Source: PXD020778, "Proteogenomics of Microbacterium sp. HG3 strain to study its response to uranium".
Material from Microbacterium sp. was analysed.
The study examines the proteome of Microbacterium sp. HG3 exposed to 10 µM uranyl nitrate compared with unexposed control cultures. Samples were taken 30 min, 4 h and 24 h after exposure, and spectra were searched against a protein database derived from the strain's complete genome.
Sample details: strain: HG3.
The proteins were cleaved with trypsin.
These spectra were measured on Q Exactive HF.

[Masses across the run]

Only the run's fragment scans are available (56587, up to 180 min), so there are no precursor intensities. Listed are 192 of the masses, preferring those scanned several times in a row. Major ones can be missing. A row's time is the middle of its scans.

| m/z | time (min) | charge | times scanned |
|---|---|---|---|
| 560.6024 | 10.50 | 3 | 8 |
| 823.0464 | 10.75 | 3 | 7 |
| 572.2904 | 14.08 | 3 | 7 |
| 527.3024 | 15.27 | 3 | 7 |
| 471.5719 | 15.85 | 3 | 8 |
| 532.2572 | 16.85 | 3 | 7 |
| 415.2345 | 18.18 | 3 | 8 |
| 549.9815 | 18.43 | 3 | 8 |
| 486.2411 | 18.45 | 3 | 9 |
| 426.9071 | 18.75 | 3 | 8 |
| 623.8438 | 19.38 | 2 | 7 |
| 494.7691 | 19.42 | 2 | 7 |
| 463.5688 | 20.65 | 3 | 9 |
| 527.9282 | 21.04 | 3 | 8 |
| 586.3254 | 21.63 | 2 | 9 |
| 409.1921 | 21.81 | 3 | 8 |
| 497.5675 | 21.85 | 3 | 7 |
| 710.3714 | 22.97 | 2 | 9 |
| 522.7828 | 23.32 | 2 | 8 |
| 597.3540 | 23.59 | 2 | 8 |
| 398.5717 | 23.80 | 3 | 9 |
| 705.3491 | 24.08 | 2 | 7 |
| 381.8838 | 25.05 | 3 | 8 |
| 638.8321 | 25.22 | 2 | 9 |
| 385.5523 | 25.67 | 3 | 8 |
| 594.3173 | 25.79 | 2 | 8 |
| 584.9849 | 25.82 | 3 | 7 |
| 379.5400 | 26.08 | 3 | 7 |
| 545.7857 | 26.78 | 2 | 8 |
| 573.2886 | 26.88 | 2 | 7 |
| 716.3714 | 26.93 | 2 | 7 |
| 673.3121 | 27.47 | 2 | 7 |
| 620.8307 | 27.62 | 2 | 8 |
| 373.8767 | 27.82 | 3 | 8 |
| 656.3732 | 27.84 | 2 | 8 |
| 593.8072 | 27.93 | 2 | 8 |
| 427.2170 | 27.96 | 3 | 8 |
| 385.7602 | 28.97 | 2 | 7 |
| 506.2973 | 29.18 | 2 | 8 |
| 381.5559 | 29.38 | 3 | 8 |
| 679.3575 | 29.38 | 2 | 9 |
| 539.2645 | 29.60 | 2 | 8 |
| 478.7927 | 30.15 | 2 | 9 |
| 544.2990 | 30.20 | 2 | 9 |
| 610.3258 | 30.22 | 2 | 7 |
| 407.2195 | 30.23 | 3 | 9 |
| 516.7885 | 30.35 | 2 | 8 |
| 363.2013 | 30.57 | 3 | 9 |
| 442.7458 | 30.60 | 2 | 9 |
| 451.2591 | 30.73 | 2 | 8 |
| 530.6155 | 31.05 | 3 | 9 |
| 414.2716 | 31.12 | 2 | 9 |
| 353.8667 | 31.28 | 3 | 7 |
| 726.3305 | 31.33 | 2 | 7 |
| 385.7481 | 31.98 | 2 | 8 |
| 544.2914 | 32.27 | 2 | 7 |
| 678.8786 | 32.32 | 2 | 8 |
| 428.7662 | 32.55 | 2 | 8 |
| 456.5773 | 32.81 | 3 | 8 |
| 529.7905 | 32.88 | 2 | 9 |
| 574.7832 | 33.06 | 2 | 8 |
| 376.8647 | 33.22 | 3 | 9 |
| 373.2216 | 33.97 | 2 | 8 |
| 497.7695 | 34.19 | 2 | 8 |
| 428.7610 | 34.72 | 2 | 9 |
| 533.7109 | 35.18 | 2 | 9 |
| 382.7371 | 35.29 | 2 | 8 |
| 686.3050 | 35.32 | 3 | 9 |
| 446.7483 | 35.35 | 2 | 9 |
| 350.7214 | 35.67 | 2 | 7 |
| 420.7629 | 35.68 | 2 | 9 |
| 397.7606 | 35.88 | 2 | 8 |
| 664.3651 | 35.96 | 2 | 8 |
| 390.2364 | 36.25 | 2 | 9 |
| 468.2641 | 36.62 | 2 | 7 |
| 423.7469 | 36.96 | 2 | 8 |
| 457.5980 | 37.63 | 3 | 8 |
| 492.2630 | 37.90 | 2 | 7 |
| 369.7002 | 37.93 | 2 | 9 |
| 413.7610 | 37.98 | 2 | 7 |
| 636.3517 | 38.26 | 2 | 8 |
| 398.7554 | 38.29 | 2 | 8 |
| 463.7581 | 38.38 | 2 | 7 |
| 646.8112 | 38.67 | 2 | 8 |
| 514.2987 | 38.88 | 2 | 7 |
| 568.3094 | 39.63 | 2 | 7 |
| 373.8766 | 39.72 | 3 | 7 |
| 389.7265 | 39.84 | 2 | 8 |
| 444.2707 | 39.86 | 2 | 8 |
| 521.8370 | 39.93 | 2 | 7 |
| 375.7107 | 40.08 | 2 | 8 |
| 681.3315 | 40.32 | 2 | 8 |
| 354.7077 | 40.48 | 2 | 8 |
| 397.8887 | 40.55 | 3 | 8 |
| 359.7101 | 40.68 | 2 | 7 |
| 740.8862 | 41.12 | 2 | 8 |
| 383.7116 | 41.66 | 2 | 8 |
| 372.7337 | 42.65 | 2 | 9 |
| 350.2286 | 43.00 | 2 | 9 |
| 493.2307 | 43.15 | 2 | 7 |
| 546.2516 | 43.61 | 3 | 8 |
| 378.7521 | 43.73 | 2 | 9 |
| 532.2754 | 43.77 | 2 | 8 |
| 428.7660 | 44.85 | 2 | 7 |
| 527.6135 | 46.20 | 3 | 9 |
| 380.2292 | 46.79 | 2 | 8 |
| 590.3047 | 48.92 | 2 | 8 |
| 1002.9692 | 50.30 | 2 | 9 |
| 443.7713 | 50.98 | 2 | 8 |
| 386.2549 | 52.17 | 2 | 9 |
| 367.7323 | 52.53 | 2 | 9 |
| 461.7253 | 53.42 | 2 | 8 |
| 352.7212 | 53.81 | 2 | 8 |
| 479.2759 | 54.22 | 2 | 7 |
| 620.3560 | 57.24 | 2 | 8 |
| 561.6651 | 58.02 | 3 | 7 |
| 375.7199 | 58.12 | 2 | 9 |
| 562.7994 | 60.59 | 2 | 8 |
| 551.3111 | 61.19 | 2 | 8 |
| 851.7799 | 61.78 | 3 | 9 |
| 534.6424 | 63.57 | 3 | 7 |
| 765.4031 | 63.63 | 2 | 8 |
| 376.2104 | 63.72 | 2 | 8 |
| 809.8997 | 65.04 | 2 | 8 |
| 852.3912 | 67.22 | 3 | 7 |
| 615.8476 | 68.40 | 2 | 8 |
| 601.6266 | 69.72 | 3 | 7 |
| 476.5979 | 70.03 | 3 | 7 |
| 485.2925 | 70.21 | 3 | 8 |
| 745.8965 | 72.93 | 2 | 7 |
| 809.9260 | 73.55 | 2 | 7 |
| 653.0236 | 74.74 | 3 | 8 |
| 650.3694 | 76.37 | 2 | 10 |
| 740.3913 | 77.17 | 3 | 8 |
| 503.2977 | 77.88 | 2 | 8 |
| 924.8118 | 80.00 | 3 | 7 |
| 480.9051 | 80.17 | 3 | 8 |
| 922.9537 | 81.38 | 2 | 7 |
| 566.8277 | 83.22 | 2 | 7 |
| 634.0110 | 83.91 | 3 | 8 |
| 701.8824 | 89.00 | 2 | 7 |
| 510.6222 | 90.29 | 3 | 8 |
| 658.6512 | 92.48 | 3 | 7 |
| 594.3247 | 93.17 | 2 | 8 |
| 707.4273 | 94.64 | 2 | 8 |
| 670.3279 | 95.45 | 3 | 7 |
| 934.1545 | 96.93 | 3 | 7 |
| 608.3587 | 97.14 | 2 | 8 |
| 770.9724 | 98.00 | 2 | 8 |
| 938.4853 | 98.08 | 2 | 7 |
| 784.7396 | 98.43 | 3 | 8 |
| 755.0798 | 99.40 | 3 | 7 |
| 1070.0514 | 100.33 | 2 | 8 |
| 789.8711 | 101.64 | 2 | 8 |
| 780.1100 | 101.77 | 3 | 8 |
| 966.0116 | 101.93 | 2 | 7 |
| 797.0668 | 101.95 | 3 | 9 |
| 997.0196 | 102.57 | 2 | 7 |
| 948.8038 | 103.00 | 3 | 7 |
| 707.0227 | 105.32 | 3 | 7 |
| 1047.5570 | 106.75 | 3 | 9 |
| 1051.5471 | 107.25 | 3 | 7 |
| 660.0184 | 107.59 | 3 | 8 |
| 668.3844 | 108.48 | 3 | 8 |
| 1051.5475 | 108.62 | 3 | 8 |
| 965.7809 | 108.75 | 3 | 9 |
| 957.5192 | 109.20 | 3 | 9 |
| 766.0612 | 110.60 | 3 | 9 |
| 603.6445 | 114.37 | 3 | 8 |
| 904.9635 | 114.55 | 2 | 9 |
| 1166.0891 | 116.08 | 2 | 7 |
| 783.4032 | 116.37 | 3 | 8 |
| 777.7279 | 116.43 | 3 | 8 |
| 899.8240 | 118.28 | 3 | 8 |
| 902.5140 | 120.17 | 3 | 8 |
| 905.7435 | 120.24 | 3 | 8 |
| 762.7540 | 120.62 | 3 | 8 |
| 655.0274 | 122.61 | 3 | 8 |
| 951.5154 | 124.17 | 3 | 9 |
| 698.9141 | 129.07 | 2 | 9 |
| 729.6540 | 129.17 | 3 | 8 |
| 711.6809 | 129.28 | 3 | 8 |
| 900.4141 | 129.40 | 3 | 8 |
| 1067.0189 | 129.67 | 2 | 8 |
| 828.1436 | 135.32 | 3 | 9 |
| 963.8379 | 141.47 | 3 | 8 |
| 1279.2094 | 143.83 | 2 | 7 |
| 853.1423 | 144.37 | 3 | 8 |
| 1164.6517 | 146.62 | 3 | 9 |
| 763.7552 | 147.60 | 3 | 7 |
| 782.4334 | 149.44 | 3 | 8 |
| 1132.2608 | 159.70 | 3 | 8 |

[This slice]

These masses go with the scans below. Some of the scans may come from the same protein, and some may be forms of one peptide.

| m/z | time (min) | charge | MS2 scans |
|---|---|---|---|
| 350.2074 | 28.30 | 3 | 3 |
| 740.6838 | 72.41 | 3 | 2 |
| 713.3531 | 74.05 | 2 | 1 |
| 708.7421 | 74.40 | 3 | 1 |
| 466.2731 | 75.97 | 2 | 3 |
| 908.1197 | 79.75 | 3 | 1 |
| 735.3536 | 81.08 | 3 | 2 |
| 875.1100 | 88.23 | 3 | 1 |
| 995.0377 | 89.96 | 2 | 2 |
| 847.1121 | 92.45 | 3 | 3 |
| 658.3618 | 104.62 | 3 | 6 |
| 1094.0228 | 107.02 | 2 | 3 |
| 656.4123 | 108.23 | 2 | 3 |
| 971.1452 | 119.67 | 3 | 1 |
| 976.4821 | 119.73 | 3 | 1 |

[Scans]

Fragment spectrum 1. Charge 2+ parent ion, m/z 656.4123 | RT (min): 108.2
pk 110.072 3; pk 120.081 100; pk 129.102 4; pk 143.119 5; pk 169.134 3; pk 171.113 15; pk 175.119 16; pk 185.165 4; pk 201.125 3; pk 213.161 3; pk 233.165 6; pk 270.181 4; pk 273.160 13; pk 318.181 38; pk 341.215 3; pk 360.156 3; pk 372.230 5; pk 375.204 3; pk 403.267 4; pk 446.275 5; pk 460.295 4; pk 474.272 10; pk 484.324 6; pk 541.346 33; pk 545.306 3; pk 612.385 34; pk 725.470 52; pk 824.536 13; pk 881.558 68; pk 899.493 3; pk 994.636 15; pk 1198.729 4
What it could be:
- IGFLGVLAGPLVR (99%)
From: Lipoyl synthase (lipA, A0AAD3X4S4, Microbacterium maritypicum)
What each peak is: 175.119 y1, 484.324 y4, 541.346 y5, 612.385 y6, 725.470 y7, 824.536 y8, 881.558 y9, 994.636 y10, 1198.729 y12, 171.113 b2, 318.181 b3, 143.119 a2, 185.165 int. VL-CO, 213.161 int. VL, 270.181 int. LGV, 375.204 int. GFLG, 120.081 imm F

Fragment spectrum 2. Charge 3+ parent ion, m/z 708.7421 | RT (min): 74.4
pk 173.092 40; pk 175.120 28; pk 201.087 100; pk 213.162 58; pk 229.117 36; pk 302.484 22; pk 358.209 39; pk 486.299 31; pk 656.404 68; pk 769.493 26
What it could be:
- AELANEPFKLELIGLKGPGK (90%)
What each peak is: 358.209 y4, 486.299 y5, 656.404 y7, 769.493 y8, 201.087 b2, 173.092 a2

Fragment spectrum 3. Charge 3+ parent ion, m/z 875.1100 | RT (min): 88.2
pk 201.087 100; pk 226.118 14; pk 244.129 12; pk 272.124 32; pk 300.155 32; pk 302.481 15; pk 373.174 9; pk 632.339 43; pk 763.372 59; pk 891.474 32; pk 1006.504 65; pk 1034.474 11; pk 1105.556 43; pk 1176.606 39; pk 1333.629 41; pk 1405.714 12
What it could be: no confident match
Seems to contain ions of: AEATDGDKFVALDLAVDKMSEQLR (3+, m/z 874.77): 201.087 b2, 272.124 b3, 373.174 b4, 632.339 y5, 763.372 y6, 891.474 y7, 1006.504 y8, 1034.474 b10, 1176.606 y10, 1333.629 b13

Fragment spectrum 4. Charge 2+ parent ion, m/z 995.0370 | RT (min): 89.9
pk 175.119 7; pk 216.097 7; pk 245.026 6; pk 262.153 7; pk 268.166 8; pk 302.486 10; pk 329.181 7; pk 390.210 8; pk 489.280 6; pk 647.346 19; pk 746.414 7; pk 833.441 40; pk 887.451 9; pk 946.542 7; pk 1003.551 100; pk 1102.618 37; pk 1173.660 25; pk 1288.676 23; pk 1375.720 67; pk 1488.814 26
What it could be:
- ATLSQLSDAVGLSVSAVQSR (99%)
From: Lrp/AsnC family transcriptional regulator (NMQ05_14955, A0ACD4B4T7, Microbacterium maritypicum)
What each peak is: 175.119 y1, 262.153 y2, 390.210 y3, 489.280 y4, 647.346 y6, 746.414 y7, 833.441 y8, 946.542 y9, 1003.551 y10, 1102.618 y11, 1173.660 y12, 1288.676 y13, 1375.720 y14, 1488.814 y15, 887.451 b9, 268.166 b3-H2O, 216.097 int. SQ, 329.181 int. LSQ

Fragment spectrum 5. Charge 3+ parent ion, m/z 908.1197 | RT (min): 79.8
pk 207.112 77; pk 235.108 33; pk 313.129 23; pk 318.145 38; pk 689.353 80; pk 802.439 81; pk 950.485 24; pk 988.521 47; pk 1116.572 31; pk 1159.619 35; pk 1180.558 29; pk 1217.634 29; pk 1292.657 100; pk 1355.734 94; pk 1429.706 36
What it could be:
- YATVTSVARDDLPDTGAWLNAETVR as its M+1 isotope (90%)
From: Lipoyl synthase (lipA, A0AAD3X4S4, Microbacterium maritypicum)
What each peak is: 689.353 y6, 802.439 y7, 988.521 y8, 1116.572 y10, 1217.634 y11, 1429.706 y13, 235.108 b2, 1292.657 b12, 318.145 b3-H2O, 207.112 a2

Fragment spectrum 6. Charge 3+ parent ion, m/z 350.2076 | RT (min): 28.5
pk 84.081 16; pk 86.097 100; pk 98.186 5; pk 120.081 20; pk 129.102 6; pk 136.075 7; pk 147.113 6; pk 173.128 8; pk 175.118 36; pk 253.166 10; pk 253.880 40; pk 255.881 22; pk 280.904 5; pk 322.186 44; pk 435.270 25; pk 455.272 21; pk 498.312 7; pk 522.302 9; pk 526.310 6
What it could be:
- LRANASLFR as its M+1 isotope (99%)
What each peak is: 175.118 y1, 322.186 y2, 435.270 y3, 522.302 y4, 455.272 b4, 526.310 b5, 253.166 b2-NH3, 498.312 a5, 86.097 imm L/I, 120.081 imm F

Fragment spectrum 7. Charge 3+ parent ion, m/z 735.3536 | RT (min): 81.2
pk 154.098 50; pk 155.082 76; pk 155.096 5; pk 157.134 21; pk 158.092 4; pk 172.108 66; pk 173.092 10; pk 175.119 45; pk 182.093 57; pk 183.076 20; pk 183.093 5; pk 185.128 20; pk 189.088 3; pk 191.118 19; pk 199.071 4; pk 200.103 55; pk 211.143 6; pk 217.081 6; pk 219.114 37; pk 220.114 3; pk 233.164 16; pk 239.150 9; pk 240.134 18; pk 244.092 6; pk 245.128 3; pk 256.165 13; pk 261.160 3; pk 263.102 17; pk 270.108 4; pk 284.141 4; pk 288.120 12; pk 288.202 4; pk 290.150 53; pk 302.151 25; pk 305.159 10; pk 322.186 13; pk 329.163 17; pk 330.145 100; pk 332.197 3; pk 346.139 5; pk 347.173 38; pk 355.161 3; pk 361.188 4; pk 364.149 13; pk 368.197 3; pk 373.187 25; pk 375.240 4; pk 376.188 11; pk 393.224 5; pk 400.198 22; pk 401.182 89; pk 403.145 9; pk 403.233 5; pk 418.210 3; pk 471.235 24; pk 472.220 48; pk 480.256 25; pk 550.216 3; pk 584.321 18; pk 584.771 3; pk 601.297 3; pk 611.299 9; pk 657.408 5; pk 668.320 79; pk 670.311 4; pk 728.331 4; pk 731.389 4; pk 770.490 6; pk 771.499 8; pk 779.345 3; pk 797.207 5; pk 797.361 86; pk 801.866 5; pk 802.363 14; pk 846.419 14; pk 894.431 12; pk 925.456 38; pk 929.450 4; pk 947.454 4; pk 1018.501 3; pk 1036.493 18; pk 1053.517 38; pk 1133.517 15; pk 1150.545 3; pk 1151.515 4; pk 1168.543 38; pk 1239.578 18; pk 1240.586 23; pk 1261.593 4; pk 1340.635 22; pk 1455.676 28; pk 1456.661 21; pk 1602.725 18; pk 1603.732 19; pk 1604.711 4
What it could be:
- QAFAALFDTADQKEGMSAFR (99%)
From: Probable enoyl-CoA hydratase echA8 (MLI01_22990, A0A4Y4BAR3, Microbacterium maritypicum)
What each peak is: 175.119 y1, 322.186 y2, 393.224 y3, 480.256 y4, 611.299 y5, 668.320 y6, 797.361 y7, 925.456 y8, 1053.517 y9, 1168.543 y10, 584.771 y10(2+), 1239.578 y11, 1340.635 y12, 728.331 y13(2+), 1602.725 y14, 801.866 y14(2+), 929.450 y17(2+), 200.103 b2, 347.173 b3, 418.210 b4, 158.092 y1-NH3, 305.159 y2-NH3, 779.345 y7-H2O, 182.093 b2-H2O, 183.076 b2-NH3, 329.163 b3-H2O, 330.145 b3-NH3, 400.198 b4-H2O, 401.182 b4-NH3, 471.235 b5-H2O, 472.220 b5-NH3, 584.321 b6-H2O, 731.389 b7-H2O, 846.419 b8-H2O, 947.454 b9-H2O, 1018.501 b10-H2O, 1133.517 b11-H2O, 1261.593 b12-H2O, 172.108 a2, 155.082 int. TA-H2O, 157.134 int. AL-CO, 173.092 int. TA, 185.128 int. AL, 189.088 int. DT-CO, 191.118 int. AF-CO, 199.071 int. DT-H2O, 217.081 int. DT, 219.114 int. AF, 233.164 int. LF-CO, 244.092 int. DQ, 256.165 int. AAL, 261.160 int. LF, 263.102 int. FD, 270.108 int. DTA-H2O, 288.120 int. DTA, 290.150 int. AFA, 332.197 int. ALF, 346.139 int. FDT-H2O, 361.188 int. AFAA, 364.149 int. FDT, 376.188 int. LFD, 403.145 int. DTAD, 403.233 int. FAAL, 1240.586 y11 isotope, 1603.732 y14 isotope

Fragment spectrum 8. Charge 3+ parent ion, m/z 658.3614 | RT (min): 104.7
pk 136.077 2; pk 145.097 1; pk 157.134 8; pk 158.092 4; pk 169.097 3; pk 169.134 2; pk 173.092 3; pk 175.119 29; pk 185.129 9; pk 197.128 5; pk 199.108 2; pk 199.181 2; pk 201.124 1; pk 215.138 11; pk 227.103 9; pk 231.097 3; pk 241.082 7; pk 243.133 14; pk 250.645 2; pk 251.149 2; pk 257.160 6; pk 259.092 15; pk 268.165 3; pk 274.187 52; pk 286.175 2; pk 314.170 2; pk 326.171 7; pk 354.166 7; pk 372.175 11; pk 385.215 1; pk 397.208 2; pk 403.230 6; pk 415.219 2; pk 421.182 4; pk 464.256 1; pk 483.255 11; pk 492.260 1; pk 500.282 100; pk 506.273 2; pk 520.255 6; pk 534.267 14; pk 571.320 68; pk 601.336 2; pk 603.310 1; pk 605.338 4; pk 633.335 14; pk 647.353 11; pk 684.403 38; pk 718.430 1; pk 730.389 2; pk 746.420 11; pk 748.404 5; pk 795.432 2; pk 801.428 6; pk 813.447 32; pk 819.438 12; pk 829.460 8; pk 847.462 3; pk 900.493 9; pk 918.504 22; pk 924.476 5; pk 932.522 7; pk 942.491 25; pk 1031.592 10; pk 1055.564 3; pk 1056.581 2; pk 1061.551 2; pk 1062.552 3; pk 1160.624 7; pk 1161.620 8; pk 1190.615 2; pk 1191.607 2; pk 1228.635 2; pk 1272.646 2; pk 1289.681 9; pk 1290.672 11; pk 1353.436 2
What it could be:
- VPADHLITALEELAPEVR (99%)
What each peak is: 175.119 y1, 274.187 y2, 403.230 y3, 500.282 y4, 250.645 y4(2+), 571.320 y5, 684.403 y6, 813.447 y7, 942.491 y8, 1055.564 y9, 197.128 b2, 268.165 b3, 520.255 b5, 633.335 b6, 746.420 b7, 847.462 b8, 918.504 b9, 1031.592 b10, 1160.624 b11, 1289.681 b12, 158.092 y1-NH3, 257.160 y2-NH3, 385.215 y3-H2O, 483.255 y4-NH3, 795.432 y7-H2O, 924.476 y8-H2O, 829.460 b8-H2O, 900.493 b9-H2O, 169.134 a2, 492.260 a5, 605.338 a6, 145.097 int. TA-CO, 157.134 int. AL-CO, 169.097 int. PA, 173.092 int. TA, 185.129 int. AL, 199.108 int. PE-CO, 215.138 int. IT, 227.103 int. PE, 231.097 int. EE-CO, 241.082 int. EE-H2O, 243.133 int. LE, 251.149 int. HL, 259.092 int. EE, 286.175 int. ITA, 314.170 int. ALE, 326.171 int. PEV, 354.166 int. LEE-H2O, 372.175 int. LEE, 397.208 int. APEV, 415.219 int. TALE, 421.182 int. PADH, 534.267 int. PADHL, 647.353 int. PADHLI, 1161.620 b11 isotope

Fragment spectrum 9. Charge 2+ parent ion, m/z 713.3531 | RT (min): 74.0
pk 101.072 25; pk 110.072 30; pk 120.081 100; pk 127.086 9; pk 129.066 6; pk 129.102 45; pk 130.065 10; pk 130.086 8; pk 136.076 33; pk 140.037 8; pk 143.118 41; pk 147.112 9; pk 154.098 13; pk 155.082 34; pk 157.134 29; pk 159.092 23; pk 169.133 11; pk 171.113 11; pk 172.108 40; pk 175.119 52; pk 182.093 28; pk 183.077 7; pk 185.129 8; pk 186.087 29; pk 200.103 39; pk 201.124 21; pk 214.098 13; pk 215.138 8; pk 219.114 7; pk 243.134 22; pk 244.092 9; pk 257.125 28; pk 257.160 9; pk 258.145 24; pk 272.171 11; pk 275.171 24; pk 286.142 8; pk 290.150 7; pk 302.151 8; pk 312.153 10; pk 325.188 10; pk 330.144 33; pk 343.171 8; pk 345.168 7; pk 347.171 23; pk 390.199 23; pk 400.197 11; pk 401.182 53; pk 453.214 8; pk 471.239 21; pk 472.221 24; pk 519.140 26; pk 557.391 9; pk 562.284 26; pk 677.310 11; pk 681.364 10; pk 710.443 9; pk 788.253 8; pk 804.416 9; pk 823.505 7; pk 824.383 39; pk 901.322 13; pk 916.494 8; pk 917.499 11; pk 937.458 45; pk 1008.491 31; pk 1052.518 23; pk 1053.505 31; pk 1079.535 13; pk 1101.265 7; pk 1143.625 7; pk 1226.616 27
Compared with scan 7, this peptide measures about 778.35 Da lighter. The peaks in common include scan 7's b2 and b3. Moved by the same mass: scan 7's y8 to 147.112 (y1 here), y9 to 275.171 (y2 here), y10 to 390.199 (y3 here), y12 to 562.284 (y5 here), y14 to 824.383 (y7 here).
What it could be:
- QAFAALFDTADQK (99%)
From: Probable enoyl-CoA hydratase echA8 (MLI01_22990, A0A4Y4BAR3, Microbacterium maritypicum)
What each peak is: 147.112 y1, 275.171 y2, 390.199 y3, 562.284 y5, 677.310 y6, 824.383 y7, 937.458 y8, 1008.491 y9, 1079.535 y10, 1226.616 y11, 200.103 b2, 347.171 b3, 129.102 y1-H2O, 130.086 y1-NH3, 257.160 y2-H2O, 258.145 y2-NH3, 182.093 b2-H2O, 183.077 b2-NH3, 330.144 b3-NH3, 400.197 b4-H2O, 401.182 b4-NH3, 471.239 b5-H2O, 472.221 b5-NH3, 101.072 a1, 172.108 a2, 157.134 int. AL-CO, 185.129 int. AL, 219.114 int. AF, 244.092 int. DQ, 290.150 int. AFA, 120.081 imm F

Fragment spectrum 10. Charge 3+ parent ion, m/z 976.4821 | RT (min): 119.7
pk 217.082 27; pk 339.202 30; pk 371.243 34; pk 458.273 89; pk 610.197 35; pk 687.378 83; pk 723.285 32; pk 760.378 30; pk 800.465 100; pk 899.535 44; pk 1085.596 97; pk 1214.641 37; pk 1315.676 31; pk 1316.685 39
What it could be:
- M(ox)SYDDIDFSPIQALTEGEVITQSPVR (90%)
What each peak is: 371.243 y3, 458.273 y4, 687.378 y6, 800.465 y7, 899.535 y8, 1085.596 y10, 1214.641 y11, 1315.676 y12, 339.202 int. PIQ, 1316.685 y12 isotope

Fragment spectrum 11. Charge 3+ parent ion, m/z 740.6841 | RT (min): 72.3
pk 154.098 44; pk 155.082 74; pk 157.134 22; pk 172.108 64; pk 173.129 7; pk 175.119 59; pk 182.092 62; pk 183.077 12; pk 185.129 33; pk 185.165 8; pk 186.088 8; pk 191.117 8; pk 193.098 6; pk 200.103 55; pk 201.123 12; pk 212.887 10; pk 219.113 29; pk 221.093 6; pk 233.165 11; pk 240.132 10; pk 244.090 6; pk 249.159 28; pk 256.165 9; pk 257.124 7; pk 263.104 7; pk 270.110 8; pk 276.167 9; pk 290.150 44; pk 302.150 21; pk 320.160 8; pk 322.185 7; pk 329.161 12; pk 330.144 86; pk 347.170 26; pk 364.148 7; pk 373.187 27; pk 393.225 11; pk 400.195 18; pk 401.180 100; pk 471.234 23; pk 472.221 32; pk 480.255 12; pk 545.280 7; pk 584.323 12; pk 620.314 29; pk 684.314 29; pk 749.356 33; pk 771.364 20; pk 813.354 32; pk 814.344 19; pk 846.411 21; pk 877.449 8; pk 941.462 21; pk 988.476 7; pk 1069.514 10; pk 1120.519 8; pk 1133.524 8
Compared with scan 7, the neutral mass is about 15.99 Da heavier. The peaks in common include that scan's b2, b3, y1, y2, y3 and y4. Shifted by that mass: that scan's y6 to 684.314, y7 to 813.354, y8 to 941.462, y9 to 1069.514.
What it could be:
- QAFAALFDTADQKEGM(ox)SAFR (99%)
From: Probable enoyl-CoA hydratase echA8 (MLI01_22990, A0A4Y4BAR3, Microbacterium maritypicum)
What each peak is: 175.119 y1, 322.185 y2, 393.225 y3, 480.255 y4, 684.314 y6, 813.354 y7, 941.462 y8, 471.234 y8(2+), 1069.514 y9, 200.103 b2, 347.170 b3, 620.314 y6-CH4SO, 749.356 y7-CH4SO, 877.449 y8-CH4SO, 182.092 b2-H2O, 183.077 b2-NH3, 329.161 b3-H2O, 330.144 b3-NH3, 400.195 b4-H2O, 401.180 b4-NH3, 472.221 b5-NH3, 584.323 b6-H2O, 846.411 b8-H2O, 1133.524 b11-H2O, 172.108 a2, 157.134 int. AL-CO, 185.129 int. AL, 191.117 int. AF-CO, 219.113 int. AF, 256.165 int. AAL, 263.104 int. FD, 290.150 int. AFA, 364.148 int. FDT

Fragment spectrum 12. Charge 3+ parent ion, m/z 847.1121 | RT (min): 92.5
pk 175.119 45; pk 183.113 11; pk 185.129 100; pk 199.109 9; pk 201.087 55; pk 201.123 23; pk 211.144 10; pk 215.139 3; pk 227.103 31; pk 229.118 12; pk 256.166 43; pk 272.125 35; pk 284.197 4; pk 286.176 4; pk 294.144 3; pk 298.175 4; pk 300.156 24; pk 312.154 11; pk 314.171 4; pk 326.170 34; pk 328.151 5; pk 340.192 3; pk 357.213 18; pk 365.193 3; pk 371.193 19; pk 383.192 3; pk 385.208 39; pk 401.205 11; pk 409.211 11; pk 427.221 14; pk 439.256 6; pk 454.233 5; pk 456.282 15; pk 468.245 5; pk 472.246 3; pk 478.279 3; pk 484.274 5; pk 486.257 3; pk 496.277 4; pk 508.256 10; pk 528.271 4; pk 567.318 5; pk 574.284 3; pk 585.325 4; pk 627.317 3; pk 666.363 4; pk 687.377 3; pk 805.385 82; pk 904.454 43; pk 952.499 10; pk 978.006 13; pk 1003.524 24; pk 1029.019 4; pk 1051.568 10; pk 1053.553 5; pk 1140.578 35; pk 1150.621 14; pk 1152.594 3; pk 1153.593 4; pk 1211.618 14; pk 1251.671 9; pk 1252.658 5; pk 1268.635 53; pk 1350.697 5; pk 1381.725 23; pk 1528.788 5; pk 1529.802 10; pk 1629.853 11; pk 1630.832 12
What it could be:
- LAAEVTPEVTFLGAHVVPAEFADR (99%)
What each peak is: 175.119 y1, 508.256 y4, 805.385 y7, 904.454 y8, 1003.524 y9, 1140.578 y10, 1211.618 y11, 1268.635 y12, 1381.725 y13, 1528.788 y14, 1629.853 y15, 978.006 y18(2+), 185.129 b2, 256.166 b3, 385.208 b4, 484.274 b5, 585.325 b6, 567.318 b6-H2O, 357.213 a4, 456.282 a5, 183.113 int. VT-H2O, 199.109 int. TP, 201.087 int. AE, 201.123 int. VT, 227.103 int. PE, 229.118 int. EV, 272.125 int. AAE, 298.175 int. VTP, 300.156 int. AEV, 326.170 int. PEV, 328.151 int. TPE, 365.193 int. GAHV, 371.193 int. AAEV, 401.205 int. AEVT, 427.221 int. EVTP, 574.284 int. PEVTF, 687.377 int. PEVTFL

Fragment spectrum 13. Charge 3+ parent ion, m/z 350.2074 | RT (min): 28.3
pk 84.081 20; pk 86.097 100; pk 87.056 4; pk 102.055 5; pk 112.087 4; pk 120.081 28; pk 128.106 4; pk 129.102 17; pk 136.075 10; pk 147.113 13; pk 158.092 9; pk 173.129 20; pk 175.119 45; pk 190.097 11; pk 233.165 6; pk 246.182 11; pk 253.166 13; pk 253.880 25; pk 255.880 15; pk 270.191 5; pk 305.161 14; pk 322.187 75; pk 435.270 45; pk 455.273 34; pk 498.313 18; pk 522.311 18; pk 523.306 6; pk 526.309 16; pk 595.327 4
What it could be:
- LRANASLFR as its M+1 isotope (99%)
What each peak is: 175.119 y1, 322.187 y2, 435.270 y3, 270.191 b2, 455.273 b4, 526.309 b5, 158.092 y1-NH3, 305.161 y2-NH3, 253.166 b2-NH3, 595.327 b6-H2O, 498.313 a5, 86.097 imm L/I, 87.056 imm N, 112.087 imm R-NH3, 120.081 imm F

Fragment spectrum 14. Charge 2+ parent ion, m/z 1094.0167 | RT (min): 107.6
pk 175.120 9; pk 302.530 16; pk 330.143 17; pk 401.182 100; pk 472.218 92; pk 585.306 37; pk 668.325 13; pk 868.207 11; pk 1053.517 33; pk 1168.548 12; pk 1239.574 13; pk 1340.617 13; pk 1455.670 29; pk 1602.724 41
Compared with scan 7, this peptide measures about 17.02 Da lighter. Shared peaks include scan 7's y1, y6, y9, y10, y11, y12 and y14. Moved by the same mass: that scan's b3 to 330.143, b4 to 401.182.
What it could be:
- (pyro)-QAFAALFDTADQKEGMSAFR (99%)
From: Probable enoyl-CoA hydratase echA8 (MLI01_22990, A0A4Y4BAR3, Microbacterium maritypicum)
What each peak is: 175.120 y1, 668.325 y6, 1053.517 y9, 1168.548 y10, 1239.574 y11, 1340.617 y12, 1455.670 y13, 1602.724 y14, 330.143 b3, 401.182 b4, 472.218 b5, 585.306 b6

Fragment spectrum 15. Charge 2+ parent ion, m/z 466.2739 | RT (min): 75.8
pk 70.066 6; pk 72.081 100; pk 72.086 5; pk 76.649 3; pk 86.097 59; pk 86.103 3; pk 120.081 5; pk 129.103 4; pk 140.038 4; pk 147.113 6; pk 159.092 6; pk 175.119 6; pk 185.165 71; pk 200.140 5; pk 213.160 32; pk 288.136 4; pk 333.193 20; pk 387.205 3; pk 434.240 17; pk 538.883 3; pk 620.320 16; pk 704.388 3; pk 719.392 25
What it could be:
- VLVWTWK (99%)
From: Uncharacterized protein (F6W70_00950, A0AAD3X2V0, Microbacterium maritypicum)
What each peak is: 147.113 y1, 333.193 y2, 434.240 y3, 620.320 y4, 719.392 y5, 213.160 b2, 129.103 y1-H2O, 185.165 a2, 288.136 int. WT, 387.205 int. VWT, 72.081 imm V, 86.097 imm L/I, 159.092 imm W

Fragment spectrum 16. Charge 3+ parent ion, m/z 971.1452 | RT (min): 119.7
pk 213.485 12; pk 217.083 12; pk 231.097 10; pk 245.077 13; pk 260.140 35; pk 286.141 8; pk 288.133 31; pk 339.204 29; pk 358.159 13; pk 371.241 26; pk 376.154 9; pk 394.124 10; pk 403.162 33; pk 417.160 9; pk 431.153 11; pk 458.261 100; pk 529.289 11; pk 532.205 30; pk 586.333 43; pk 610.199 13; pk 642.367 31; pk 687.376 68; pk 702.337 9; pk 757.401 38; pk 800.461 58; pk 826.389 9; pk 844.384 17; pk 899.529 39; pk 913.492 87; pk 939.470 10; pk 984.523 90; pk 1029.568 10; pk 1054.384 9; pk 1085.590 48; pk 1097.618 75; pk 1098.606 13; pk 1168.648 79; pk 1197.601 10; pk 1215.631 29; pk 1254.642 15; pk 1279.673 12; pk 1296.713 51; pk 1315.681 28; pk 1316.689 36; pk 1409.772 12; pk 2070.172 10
Relative to scan 10, this peptide measures about 16.01 Da lighter. Shared peaks include that scan's y3, y6, y7, y8, y10 and y12.
What it could be:
- MSYDDIDFSPIQALTEGEVITQSPVR (90%)
What each peak is: 371.241 y3, 586.333 y5, 687.376 y6, 800.461 y7, 899.529 y8, 1085.590 y10, 1315.681 y12, 1197.601 y11-NH3, 286.141 int. GEV, 339.204 int. PIQ, 394.124 int. YDD, 417.160 int. TEGE, 1316.689 y12 isotope

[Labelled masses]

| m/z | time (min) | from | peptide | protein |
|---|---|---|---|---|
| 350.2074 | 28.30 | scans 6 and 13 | LRANASLFR as its M+1 isotope | - |
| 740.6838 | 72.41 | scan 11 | QAFAALFDTADQKEGM(ox)SAFR | Probable enoyl-CoA hydratase echA8 (A0A4Y4BAR3) |
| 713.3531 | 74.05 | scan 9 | QAFAALFDTADQK | Probable enoyl-CoA hydratase echA8 (A0A4Y4BAR3) |
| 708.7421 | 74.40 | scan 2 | AELANEPFKLELIGLKGPGK | - |
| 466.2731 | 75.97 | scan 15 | VLVWTWK | Uncharacterized protein (A0AAD3X2V0) |
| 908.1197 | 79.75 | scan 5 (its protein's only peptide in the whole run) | YATVTSVARDDLPDTGAWLNAETVR as its M+1 isotope | lipA (rests on one peptide) |
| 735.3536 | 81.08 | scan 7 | QAFAALFDTADQKEGMSAFR | Probable enoyl-CoA hydratase echA8 (A0A4Y4BAR3) |
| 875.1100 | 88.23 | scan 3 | unlabelled | - |
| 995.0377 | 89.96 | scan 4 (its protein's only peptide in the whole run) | ATLSQLSDAVGLSVSAVQSR | Lrp/AsnC family transcriptional regulator (A0ACD4B4T7) (rests on one peptide) |
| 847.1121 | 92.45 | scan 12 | LAAEVTPEVTFLGAHVVPAEFADR | - |
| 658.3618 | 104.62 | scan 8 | VPADHLITALEELAPEVR | - |
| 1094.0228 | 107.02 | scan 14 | (pyro)-QAFAALFDTADQKEGMSAFR | Probable enoyl-CoA hydratase echA8 (A0A4Y4BAR3) |
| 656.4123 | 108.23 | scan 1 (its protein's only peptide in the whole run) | IGFLGVLAGPLVR | lipA (rests on one peptide) |
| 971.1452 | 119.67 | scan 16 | MSYDDIDFSPIQALTEGEVITQSPVR | - |
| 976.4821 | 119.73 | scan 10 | M(ox)SYDDIDFSPIQALTEGEVITQSPVR | - |

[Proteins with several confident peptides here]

- Scans 1 and 5: 2 peptides of Lipoyl synthase (lipA, A0AAD3X4S4, Microbacterium maritypicum). These scans cover residues 117-141 and 278-290 of its 329 residues.
- Scans 7, 9, 11 and 14: 2 peptides of Probable enoyl-CoA hydratase echA8 (MLI01_22990, A0A4Y4BAR3, Microbacterium maritypicum). These scans cover residues 229-248 of its 258 residues.